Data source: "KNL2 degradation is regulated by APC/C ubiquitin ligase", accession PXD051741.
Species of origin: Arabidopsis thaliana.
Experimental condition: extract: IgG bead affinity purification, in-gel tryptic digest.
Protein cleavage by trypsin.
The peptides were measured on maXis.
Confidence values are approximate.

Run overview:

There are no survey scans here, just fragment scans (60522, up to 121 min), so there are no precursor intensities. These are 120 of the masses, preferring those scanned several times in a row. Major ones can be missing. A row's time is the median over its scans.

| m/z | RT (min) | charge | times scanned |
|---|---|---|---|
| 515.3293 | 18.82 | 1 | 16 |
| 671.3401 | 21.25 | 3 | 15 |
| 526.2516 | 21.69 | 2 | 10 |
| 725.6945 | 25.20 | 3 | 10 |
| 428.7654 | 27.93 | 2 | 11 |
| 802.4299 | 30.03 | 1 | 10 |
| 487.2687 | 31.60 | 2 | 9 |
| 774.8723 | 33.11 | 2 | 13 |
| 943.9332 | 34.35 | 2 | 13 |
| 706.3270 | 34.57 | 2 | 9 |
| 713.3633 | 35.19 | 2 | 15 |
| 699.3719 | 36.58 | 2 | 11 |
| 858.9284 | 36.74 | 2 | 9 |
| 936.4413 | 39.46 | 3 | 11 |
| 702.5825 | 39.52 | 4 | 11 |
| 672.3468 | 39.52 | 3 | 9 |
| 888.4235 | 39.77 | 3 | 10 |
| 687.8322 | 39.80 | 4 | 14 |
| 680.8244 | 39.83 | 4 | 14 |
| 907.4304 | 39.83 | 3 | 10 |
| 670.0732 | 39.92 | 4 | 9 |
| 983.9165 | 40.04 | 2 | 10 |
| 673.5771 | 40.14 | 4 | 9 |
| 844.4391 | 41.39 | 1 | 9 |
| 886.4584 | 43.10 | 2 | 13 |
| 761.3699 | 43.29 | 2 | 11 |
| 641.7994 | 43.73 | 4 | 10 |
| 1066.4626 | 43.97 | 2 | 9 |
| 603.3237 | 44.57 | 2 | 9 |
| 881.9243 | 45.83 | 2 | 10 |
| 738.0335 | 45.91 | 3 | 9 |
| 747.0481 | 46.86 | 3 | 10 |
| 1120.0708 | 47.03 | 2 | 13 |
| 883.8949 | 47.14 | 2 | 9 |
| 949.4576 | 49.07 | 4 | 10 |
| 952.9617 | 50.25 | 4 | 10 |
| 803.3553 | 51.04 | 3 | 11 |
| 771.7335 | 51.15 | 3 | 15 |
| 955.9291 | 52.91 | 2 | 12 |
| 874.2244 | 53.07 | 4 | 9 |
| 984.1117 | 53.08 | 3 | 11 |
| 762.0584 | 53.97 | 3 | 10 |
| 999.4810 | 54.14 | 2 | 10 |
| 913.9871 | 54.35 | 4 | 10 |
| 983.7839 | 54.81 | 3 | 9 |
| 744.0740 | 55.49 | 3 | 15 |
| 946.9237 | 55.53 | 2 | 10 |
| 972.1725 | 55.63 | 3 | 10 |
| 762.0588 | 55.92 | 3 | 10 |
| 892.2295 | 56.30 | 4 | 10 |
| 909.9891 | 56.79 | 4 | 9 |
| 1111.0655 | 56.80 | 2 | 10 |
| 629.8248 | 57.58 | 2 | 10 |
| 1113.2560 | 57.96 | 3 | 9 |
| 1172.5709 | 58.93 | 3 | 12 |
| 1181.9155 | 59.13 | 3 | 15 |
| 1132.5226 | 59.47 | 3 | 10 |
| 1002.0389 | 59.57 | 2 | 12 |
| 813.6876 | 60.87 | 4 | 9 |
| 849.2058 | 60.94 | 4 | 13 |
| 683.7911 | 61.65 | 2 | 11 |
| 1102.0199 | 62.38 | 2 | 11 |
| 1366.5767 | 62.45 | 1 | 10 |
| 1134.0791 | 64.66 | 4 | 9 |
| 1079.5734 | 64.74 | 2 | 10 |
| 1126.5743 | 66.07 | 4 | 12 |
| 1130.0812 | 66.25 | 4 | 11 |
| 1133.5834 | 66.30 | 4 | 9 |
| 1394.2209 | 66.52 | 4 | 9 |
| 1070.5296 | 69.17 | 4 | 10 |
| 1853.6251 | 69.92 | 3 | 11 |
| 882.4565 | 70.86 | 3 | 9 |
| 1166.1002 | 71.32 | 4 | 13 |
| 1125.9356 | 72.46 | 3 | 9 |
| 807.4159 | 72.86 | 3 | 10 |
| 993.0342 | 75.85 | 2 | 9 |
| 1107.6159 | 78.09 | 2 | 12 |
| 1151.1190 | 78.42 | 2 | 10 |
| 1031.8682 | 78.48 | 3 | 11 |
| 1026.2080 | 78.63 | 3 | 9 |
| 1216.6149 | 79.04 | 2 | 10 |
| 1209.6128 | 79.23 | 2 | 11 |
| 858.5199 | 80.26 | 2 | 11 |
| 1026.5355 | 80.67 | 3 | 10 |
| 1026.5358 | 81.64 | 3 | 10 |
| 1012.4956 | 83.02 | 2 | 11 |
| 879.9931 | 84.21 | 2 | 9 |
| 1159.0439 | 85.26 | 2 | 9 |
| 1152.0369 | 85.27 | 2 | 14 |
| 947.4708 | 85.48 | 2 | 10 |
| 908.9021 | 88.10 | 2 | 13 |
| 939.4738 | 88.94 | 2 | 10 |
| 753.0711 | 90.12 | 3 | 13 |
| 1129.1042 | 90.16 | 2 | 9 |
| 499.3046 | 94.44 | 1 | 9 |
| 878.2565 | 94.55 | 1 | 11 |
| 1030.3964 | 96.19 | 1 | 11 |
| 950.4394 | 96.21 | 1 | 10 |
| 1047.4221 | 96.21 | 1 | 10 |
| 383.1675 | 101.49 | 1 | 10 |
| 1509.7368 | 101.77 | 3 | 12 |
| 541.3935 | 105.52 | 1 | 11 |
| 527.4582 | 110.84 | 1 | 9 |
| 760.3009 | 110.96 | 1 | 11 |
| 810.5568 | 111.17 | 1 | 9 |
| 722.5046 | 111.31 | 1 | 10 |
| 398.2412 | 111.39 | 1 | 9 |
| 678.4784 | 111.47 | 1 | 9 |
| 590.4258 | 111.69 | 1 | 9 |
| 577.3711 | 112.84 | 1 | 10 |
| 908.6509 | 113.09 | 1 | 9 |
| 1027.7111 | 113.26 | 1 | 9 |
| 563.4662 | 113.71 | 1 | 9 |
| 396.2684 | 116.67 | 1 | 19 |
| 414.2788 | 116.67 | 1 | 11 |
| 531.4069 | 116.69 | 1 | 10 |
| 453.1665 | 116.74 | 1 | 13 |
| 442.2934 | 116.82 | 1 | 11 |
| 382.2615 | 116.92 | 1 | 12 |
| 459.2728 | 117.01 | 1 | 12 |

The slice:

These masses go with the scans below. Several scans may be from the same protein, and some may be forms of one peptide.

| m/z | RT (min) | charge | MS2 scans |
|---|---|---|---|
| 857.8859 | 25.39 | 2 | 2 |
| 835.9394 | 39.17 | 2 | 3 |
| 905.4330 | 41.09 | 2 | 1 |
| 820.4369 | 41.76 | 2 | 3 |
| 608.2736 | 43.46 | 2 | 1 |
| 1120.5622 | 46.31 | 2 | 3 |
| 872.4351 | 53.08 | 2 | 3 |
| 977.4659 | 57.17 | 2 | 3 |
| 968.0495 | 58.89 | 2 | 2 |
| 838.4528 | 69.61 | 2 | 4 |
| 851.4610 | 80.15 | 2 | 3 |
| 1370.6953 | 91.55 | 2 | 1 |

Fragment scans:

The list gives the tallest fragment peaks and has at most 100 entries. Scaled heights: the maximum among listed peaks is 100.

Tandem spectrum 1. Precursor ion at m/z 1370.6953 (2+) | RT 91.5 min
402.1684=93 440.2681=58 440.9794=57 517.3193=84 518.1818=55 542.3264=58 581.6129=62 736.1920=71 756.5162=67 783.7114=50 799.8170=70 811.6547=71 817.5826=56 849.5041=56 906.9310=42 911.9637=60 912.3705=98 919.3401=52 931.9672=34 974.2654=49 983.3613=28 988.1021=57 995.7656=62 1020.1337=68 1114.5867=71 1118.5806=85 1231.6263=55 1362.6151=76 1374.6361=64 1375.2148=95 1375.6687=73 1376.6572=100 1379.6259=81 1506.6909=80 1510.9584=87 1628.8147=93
Plausible peptides: unknown

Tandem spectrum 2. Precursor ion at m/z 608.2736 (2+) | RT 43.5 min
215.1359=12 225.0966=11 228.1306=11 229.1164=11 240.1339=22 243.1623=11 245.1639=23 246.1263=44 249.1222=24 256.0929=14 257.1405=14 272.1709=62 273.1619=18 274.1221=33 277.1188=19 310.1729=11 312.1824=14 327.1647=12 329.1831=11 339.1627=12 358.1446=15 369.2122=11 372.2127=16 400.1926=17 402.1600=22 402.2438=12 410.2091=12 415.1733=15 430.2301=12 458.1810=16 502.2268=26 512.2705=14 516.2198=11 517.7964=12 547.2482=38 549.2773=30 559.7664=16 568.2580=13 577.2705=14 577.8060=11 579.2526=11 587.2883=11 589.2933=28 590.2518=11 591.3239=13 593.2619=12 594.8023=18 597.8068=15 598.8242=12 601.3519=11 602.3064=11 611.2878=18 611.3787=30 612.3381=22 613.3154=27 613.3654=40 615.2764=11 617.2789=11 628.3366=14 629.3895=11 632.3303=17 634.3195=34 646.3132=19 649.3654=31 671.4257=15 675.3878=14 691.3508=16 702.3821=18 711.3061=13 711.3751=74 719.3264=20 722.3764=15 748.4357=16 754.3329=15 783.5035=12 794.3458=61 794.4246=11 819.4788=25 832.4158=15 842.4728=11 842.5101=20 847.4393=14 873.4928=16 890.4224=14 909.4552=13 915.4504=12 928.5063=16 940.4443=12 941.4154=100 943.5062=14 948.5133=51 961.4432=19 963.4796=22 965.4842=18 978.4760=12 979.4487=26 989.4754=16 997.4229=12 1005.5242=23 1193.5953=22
Plausible peptides:
#1 C(cam)LFC(cam)FENPK via the M+1 peak (0.25)
Fragment ions: 246.1263: a2, 274.1221: b2, 634.3195: y5, 794.3458: y6, 941.4154: y7

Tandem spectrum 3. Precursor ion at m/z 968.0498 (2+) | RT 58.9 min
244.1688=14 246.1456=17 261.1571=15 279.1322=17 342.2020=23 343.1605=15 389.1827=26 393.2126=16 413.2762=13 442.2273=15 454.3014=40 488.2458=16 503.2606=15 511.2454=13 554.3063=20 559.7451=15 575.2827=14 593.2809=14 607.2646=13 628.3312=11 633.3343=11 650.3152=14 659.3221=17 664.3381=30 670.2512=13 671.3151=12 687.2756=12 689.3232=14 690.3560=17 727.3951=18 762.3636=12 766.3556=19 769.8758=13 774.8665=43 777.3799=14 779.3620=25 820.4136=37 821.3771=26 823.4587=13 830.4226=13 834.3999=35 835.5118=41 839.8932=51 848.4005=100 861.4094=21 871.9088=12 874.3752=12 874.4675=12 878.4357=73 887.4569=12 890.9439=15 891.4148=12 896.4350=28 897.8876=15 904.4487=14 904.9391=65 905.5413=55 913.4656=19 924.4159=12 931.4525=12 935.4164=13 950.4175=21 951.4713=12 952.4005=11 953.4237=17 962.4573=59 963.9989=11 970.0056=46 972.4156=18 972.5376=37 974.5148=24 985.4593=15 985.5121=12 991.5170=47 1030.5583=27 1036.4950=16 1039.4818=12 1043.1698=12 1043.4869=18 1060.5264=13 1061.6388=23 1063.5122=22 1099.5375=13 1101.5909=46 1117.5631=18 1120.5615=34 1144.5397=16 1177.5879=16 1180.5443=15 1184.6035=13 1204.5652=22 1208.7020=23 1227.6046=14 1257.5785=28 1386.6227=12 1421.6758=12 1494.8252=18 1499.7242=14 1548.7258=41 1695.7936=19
Plausible peptides:
#1 VELVGTQFGVAPPSVPLPK (0.90)
Fragment ions: 244.1688: y2, 342.2020: b3, 454.3014: y4, 727.3951: b7, 874.4675: b8, 905.5413: y9, 913.4656: b9-H2O, 1030.5583: b10, 1061.6388: y11, 1101.5909: b11, 1208.7020: y12, 1494.8252: y15

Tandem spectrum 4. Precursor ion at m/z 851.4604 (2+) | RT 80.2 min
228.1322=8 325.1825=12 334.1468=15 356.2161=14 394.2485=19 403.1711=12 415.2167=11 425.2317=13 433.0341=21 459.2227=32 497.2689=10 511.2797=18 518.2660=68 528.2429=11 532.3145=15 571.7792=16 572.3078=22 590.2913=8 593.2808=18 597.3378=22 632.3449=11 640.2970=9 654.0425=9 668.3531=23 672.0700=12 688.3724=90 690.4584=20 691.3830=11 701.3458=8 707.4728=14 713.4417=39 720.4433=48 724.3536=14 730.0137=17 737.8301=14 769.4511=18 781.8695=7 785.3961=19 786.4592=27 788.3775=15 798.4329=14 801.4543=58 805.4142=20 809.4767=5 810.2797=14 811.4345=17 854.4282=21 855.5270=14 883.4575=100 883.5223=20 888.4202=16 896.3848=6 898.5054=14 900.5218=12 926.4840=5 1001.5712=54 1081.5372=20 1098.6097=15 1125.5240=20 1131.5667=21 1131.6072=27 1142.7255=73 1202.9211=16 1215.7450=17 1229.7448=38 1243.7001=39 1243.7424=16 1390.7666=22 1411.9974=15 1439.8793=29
Plausible peptides:
#1 (+26)-DAVFLETVIGLSQQR (0.80)
Fragment ions: 459.2227: b4, 518.2660: y4, 572.3078: b5, 688.3724: y6, 701.3458: b6, 801.4543: y7, 883.4575: b8-H2O, 900.5218: y8, 1001.5712: y9, 1243.7001: y11, 1390.7666: y12

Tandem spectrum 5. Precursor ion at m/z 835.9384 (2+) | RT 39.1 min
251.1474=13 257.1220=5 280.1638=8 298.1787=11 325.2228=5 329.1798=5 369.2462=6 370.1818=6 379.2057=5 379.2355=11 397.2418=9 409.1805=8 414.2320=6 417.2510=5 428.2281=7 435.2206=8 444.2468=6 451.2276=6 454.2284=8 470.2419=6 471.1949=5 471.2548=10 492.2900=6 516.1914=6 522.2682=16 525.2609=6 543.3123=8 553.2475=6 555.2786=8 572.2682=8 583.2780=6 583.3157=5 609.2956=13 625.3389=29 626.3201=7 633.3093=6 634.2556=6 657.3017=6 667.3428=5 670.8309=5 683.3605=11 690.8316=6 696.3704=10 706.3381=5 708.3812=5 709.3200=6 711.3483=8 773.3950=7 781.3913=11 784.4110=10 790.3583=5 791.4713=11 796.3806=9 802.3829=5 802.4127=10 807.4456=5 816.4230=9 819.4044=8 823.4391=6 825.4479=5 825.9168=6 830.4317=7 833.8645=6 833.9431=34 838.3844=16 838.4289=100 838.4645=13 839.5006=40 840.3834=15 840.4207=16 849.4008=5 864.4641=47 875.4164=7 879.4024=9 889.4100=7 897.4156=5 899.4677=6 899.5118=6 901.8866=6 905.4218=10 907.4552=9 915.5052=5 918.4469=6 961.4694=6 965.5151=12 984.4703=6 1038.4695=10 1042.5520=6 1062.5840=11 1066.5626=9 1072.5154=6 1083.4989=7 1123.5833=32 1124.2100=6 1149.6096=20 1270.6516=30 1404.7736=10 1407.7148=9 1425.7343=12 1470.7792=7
Plausible peptides:
#1 HEAALSPEFTTVQLK (0.90)
Fragment ions: 409.1805: b4, 522.2682: b5, 609.2956: b6, 633.3093: b12-H2O++, 706.3381: b7, 965.5151: y8, 1062.5840: y9, 1083.4989: b10, 1149.6096: y10, 1404.7736: y13

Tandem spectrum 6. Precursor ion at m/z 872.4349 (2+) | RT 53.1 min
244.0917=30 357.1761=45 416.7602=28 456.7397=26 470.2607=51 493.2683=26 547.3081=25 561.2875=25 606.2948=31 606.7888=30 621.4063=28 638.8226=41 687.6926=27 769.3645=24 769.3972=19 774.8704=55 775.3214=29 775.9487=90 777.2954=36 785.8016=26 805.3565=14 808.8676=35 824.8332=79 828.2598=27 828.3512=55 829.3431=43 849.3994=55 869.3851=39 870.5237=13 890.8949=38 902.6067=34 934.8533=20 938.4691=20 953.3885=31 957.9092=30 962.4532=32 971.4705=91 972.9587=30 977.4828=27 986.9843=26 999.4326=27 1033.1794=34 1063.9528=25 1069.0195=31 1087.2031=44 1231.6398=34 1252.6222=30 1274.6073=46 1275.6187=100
Plausible peptides:
#1 DQLLPSSVVGDGGASWR (0.90)
Fragment ions: 244.0917: b2, 357.1761: b3, 470.2607: b4, 805.3565: y8, 1274.6073: y13

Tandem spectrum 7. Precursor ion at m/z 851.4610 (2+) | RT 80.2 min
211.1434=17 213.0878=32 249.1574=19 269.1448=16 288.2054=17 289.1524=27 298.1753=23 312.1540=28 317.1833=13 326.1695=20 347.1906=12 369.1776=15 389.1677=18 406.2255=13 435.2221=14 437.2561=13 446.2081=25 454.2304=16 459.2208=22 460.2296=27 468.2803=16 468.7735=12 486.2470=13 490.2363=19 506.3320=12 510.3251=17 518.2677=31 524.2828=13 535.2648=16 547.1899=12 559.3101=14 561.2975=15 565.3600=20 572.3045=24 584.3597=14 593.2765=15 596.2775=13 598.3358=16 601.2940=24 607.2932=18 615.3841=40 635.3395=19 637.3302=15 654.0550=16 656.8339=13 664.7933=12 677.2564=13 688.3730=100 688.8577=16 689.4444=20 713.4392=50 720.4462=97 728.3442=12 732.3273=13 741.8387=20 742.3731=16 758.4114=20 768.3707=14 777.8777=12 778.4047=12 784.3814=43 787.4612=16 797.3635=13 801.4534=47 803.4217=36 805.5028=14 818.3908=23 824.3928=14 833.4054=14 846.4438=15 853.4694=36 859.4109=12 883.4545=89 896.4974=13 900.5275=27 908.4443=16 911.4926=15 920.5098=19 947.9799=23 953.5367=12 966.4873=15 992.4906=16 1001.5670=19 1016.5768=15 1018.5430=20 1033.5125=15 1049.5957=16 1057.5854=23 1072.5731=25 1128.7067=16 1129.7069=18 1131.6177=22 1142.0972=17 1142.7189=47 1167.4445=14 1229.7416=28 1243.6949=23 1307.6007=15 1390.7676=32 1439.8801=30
Plausible peptides:
#1 (+26)-DAVFLETVIGLSQQR (0.85)
Fragment ions: 213.0878: b2, 312.1540: b3, 459.2208: b4, 518.2677: y4, 572.3045: b5, 688.3730: y6, 784.3814: b7-H2O, 801.4534: y7, 883.4545: b8-H2O, 900.5275: y8, 1001.5670: y9, 1243.6949: y11, 1390.7676: y12

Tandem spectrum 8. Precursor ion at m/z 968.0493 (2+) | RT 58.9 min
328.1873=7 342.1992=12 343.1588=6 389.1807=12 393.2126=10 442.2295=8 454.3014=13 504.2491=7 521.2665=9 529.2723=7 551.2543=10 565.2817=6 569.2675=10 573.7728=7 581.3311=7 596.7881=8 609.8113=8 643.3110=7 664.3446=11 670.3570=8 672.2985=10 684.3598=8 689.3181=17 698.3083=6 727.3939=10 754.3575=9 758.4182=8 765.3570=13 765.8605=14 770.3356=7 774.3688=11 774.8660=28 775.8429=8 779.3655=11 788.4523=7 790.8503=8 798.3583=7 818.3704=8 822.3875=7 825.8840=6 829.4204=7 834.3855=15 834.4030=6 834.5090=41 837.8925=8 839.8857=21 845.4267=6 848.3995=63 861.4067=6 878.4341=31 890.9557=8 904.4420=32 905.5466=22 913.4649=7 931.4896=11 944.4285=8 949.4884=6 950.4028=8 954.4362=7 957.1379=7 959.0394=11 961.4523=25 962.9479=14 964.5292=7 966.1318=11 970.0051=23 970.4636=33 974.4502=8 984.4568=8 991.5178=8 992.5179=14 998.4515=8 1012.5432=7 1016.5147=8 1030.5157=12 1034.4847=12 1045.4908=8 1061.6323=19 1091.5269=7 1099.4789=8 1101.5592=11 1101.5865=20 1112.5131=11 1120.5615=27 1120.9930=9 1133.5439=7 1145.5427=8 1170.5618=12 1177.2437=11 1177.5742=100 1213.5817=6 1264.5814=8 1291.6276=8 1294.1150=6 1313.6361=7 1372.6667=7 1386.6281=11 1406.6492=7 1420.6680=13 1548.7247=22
The same precursor as scan 3 and at about the same time. Shared peaks include that scan's b3, b7, b11, y4, y9 and y11.
Plausible peptides:
#1 VELVGTQFGVAPPSVPLPK (0.90)
Fragment ions: 342.1992: b3, 454.3014: y4, 581.3311: b6-H2O, 727.3939: b7, 788.4523: y16-H2O++, 834.5090: y8, 905.5466: y9, 913.4649: b9-H2O, 931.4896: b9, 959.0394: precursor-H2O++, 1012.5432: b10-H2O, 1061.6323: y11, 1101.5865: b11

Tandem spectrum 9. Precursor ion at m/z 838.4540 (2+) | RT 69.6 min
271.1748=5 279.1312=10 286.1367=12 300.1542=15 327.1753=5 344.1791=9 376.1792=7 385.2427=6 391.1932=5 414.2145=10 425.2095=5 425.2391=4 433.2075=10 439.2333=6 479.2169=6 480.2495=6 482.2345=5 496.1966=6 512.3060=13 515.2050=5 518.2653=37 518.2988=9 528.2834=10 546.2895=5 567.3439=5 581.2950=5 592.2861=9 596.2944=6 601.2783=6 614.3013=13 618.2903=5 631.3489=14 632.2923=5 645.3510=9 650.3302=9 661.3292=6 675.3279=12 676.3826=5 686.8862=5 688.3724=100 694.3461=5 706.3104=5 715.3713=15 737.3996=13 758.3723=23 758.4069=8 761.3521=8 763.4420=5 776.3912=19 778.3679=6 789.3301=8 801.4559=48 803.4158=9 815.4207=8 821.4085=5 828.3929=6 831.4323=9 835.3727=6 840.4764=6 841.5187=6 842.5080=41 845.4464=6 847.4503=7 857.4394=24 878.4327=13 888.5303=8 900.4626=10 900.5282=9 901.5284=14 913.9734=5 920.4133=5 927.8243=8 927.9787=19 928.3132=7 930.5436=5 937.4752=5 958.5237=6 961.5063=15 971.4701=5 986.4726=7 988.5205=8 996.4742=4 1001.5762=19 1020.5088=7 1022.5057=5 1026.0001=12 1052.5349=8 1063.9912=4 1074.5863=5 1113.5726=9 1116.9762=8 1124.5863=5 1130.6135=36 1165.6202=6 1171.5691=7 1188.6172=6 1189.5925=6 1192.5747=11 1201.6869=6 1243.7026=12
Relative to scan 7, this peptide measures about 26.01 Da lighter. The peaks in common include that scan's y4, y6, y7, y8, y9 and y11. Shifted by that mass: scan 7's b3 to 286.1367, b4 to 433.2075, b5 to 546.2895.
Plausible peptides:
#1 DAVFLETVIGLSQQR (0.99)
Fragment ions: 286.1367: b3, 344.1791: int(LET), 414.2145: y3-NH3, 433.2075: b4, 518.2653: y4, 518.2988: a5, 528.2834: b5-H2O, 546.2895: b5, 631.3489: y5, 675.3279: b6, 686.8862: y12-H2O++, 688.3724: y6, 758.3723: b7-H2O, 776.3912: b7, 801.4559: y7, 857.4394: b8-H2O, 900.5282: y8, 988.5205: b9, 1001.5762: y9, 1113.5726: y10-NH3, 1130.6135: y10, 1243.7026: y11

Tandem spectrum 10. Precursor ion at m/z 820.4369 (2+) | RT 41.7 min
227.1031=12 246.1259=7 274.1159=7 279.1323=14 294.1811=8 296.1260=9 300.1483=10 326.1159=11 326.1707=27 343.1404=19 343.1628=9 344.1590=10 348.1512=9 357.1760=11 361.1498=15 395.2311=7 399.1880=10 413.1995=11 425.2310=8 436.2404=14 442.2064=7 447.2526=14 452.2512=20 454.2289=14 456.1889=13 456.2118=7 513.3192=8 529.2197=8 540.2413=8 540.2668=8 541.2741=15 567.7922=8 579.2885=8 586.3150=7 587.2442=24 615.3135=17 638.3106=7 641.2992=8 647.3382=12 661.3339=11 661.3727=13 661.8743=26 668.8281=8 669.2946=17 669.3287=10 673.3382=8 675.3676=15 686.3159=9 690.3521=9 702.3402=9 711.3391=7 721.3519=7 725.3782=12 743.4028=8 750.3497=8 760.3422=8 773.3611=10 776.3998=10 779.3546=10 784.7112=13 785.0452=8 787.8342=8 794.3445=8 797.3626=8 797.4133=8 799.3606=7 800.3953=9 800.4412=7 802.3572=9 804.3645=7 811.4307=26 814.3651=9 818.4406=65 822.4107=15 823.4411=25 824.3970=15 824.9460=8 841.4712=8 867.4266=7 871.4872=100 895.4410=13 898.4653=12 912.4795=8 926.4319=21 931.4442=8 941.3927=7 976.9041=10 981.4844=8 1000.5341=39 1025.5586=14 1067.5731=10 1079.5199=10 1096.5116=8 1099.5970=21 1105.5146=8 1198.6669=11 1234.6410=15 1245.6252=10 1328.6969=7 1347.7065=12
Plausible peptides:
#1 TSEVRPELLYGTFK (0.90)
Fragment ions: 294.1811: y2, 395.2311: y3, 399.1880: b4-H2O, 452.2512: y4, 615.3135: y5, 661.8743: y11++, 811.4307: precursor-H2O++, 841.4712: y7, 895.4410: b8-NH3, 912.4795: b8, 1025.5586: b9, 1067.5731: y9, 1245.6252: b11, 1328.6969: b12-H2O

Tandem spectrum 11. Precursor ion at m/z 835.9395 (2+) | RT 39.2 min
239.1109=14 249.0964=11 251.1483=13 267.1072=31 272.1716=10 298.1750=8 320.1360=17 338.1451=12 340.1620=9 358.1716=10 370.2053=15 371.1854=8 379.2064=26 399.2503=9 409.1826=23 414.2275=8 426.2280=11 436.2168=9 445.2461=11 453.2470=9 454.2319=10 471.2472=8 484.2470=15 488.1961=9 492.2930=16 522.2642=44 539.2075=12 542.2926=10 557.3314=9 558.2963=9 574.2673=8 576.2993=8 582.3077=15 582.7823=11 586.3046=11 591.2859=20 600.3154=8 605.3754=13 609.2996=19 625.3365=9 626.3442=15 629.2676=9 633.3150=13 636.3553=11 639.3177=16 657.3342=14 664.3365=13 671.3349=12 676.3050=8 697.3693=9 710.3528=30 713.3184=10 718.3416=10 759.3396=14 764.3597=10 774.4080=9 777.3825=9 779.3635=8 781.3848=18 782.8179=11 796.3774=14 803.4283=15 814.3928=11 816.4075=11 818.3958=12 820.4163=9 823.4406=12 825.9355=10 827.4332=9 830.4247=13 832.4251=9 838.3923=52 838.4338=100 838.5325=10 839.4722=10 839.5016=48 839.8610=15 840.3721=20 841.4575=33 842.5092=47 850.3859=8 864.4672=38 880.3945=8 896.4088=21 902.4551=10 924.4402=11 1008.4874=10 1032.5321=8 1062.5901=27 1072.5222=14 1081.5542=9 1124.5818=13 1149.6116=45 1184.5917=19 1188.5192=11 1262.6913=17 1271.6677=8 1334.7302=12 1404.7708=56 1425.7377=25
Same precursor as scan 5 and at about the same time. Shared peaks include that scan's b4, b5, b6, y9, y10 and y13.
Plausible peptides:
#1 HEAALSPEFTTVQLK (0.90)
Fragment ions: 239.1109: a2, 249.0964: b2-H2O, 267.1072: b2, 298.1750: int(LSP), 320.1360: b3-H2O, 338.1451: b3, 409.1826: b4, 522.2642: b5, 591.2859: b6-H2O, 609.2996: b6, 633.3150: b12-H2O++, 827.4332: precursor-NH3++, 1062.5901: y9, 1149.6116: y10, 1262.6913: y11, 1404.7708: y13

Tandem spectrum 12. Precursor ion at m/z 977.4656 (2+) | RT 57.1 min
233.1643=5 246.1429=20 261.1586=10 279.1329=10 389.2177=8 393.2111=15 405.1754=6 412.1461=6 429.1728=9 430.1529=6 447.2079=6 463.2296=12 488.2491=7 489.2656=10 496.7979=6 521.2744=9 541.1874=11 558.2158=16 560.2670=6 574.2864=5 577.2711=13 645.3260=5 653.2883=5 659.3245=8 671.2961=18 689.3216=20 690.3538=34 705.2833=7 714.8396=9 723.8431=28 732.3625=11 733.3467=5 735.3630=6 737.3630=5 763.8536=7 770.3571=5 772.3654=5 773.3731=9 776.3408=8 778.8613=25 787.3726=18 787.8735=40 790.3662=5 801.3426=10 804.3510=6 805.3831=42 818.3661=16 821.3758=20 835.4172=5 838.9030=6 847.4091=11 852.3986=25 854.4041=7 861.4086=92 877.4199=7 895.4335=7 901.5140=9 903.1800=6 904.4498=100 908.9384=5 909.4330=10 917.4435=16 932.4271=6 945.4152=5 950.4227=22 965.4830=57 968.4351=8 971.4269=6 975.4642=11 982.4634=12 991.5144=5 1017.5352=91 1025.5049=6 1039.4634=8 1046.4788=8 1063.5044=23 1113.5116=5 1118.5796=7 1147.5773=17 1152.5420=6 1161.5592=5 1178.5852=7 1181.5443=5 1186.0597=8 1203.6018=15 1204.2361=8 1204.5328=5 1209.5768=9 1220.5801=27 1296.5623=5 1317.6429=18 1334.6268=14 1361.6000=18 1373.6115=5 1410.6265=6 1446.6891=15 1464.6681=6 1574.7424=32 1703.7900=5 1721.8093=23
Plausible peptides:
#1 FVIEMNPSFISDDTPNK (0.90)
Fragment ions: 261.1586: y2, 489.2656: b4, 574.2864: y5, 671.2961: y6-H2O, 689.3216: y6, 733.3467: y13++, 776.3408: y7, 854.4041: y15++, 895.4335: y16-NH3++, 1161.5592: b10-NH3, 1178.5852: b10, 1220.5801: y11, 1334.6268: y12

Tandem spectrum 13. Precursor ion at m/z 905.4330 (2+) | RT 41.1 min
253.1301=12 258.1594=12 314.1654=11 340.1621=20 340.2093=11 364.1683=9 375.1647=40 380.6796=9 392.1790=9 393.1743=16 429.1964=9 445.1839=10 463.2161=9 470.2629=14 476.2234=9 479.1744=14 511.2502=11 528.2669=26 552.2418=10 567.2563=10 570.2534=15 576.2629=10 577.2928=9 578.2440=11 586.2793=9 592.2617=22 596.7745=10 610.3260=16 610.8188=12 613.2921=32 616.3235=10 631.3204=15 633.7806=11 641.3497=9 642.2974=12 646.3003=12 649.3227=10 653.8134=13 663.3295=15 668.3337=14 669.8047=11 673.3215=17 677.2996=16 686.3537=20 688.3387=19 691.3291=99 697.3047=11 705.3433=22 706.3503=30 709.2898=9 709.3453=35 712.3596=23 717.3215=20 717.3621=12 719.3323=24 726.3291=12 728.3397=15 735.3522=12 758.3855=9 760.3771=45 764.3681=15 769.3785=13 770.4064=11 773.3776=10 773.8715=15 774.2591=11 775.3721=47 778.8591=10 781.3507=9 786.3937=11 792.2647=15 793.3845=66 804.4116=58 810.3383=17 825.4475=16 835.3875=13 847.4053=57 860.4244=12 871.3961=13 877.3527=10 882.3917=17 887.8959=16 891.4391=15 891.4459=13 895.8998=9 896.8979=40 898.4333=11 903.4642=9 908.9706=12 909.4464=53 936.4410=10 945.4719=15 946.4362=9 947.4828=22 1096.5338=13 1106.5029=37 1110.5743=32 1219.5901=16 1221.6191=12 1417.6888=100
Plausible peptides:
#1 YTQPTIC(cam)VSPTC(cam)LNR (0.99)
Fragment ions: 375.1647: b3-H2O, 393.1743: b3, 646.3003: y5-NH3, 663.3295: y5, 686.3537: b6-H2O, 709.3453: y12++, 760.3771: y6, 764.3681: y13-H2O++, 773.3776: y13++, 847.4053: y7, 946.4362: b8-NH3, 1106.5029: y9, 1219.5901: y10, 1417.6888: y12

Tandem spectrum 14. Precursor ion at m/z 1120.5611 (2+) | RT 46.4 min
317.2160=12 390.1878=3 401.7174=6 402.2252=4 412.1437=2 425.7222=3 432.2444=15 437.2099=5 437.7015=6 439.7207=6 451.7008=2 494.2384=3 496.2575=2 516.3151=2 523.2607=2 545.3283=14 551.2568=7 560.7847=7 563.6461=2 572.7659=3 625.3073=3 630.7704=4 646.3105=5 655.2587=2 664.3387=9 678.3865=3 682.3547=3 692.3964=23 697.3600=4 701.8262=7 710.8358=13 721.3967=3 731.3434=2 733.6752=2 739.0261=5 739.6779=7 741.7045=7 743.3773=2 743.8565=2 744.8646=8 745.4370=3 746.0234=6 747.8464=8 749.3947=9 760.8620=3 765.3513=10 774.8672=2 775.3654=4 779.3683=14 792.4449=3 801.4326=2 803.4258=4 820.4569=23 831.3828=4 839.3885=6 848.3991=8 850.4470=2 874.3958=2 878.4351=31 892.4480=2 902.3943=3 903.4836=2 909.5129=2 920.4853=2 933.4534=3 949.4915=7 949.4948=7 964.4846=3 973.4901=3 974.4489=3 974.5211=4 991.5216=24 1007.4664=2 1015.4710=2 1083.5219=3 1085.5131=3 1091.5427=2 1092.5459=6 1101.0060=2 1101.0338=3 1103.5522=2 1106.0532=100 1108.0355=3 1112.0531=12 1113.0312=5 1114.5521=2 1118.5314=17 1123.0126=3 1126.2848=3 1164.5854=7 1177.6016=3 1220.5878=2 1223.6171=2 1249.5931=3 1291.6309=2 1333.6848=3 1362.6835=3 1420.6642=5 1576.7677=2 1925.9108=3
Plausible peptides:
#1 GMEILEFSRWVLSASPFDR (0.90)
Fragment ions: 437.2099: y3, 496.2575: y9++, 523.2607: b9-H2O++, 625.3073: b10++, 779.3683: y7, 892.4480: y8, 991.5216: y9, 1083.5219: y18-NH3++, 1112.0531: precursor-NH3++, 1177.6016: y10, 1249.5931: b10, 1333.6848: y11

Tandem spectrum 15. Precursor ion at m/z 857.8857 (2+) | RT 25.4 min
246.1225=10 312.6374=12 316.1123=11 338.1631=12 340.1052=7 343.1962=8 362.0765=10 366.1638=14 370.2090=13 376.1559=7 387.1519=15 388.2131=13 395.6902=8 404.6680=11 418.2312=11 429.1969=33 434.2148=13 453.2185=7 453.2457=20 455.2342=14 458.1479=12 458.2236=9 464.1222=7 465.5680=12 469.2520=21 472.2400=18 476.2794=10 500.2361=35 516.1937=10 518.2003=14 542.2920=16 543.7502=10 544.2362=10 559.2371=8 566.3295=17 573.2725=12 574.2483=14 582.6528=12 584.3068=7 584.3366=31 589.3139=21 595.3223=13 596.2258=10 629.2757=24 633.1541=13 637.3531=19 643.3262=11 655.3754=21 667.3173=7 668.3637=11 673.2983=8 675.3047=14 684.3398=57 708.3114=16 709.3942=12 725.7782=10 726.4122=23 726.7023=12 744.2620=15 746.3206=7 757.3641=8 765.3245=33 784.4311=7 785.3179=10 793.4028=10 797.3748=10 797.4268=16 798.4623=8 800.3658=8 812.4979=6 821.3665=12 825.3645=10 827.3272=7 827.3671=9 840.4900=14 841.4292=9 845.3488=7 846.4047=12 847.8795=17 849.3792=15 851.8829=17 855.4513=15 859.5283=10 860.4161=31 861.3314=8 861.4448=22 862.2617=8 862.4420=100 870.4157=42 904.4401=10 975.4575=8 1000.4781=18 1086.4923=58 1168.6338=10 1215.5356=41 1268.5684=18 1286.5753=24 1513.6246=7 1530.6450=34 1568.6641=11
Plausible peptides:
#1 AIDEAESEWSQHNAK (0.99)
Fragment ions: 316.1123: int(DEA), 429.1969: b4, 469.2520: y4, 472.2400: a5, 500.2361: b5, 543.7502: y9++, 629.2757: b6, 667.3173: y6-NH3, 684.3398: y6, 708.3114: y12++, 845.3488: b8, 849.3792: precursor-NH3++, 870.4157: y7, 1086.4923: y9, 1215.5356: y10, 1268.5684: y11-H2O, 1286.5753: y11, 1513.6246: y13-NH3, 1530.6450: y13, 1568.6641: b14

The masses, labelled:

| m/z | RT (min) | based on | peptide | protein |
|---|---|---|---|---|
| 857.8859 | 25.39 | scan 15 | AIDEAESEWSQHNAK | F14G9.10 |
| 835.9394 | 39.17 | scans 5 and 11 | HEAALSPEFTTVQLK | MCM6 |
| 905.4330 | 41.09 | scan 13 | YTQPTIC(cam)VSPTC(cam)LNR | MCM6 |
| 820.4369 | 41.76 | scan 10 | TSEVRPELLYGTFK | MCM6 |
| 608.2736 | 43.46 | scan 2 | C(cam)LFC(cam)FENPK via the M+1 peak (only a guess) | F14G9.10, if the peptide is right |
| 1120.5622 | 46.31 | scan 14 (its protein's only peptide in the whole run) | GMEILEFSRWVLSASPFDR | SWI2 (rests on one peptide) |
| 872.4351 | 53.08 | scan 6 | DQLLPSSVVGDGGASWR | F14G9.10 |
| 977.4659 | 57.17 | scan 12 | FVIEMNPSFISDDTPNK | MCM6 |
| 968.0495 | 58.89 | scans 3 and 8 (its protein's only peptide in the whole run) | VELVGTQFGVAPPSVPLPK | COBL8 (rests on one peptide) |
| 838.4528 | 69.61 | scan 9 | DAVFLETVIGLSQQR | F14G9.10 |
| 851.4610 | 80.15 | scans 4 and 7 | (+26)-DAVFLETVIGLSQQR | F14G9.10 |
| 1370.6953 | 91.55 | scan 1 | no label | - |

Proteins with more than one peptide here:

- Scans 5, 10, 11, 12 and 13: 4 peptides of DNA replication licensing factor MCM6 (MCM6, F4KAB8). These scans cover residues 89-105, 141-154, 171-185 and 558-572 of its 831 residues.
- Scans 6, 7, 9 and 15: 3 peptides of Uncharacterized protein F14G9.10 (F14G9.10, Q9C7K4). These scans cover residues 255-271, 660-674 and 699-713 of its 807 residues. Scans 2 and 4 may belong here too.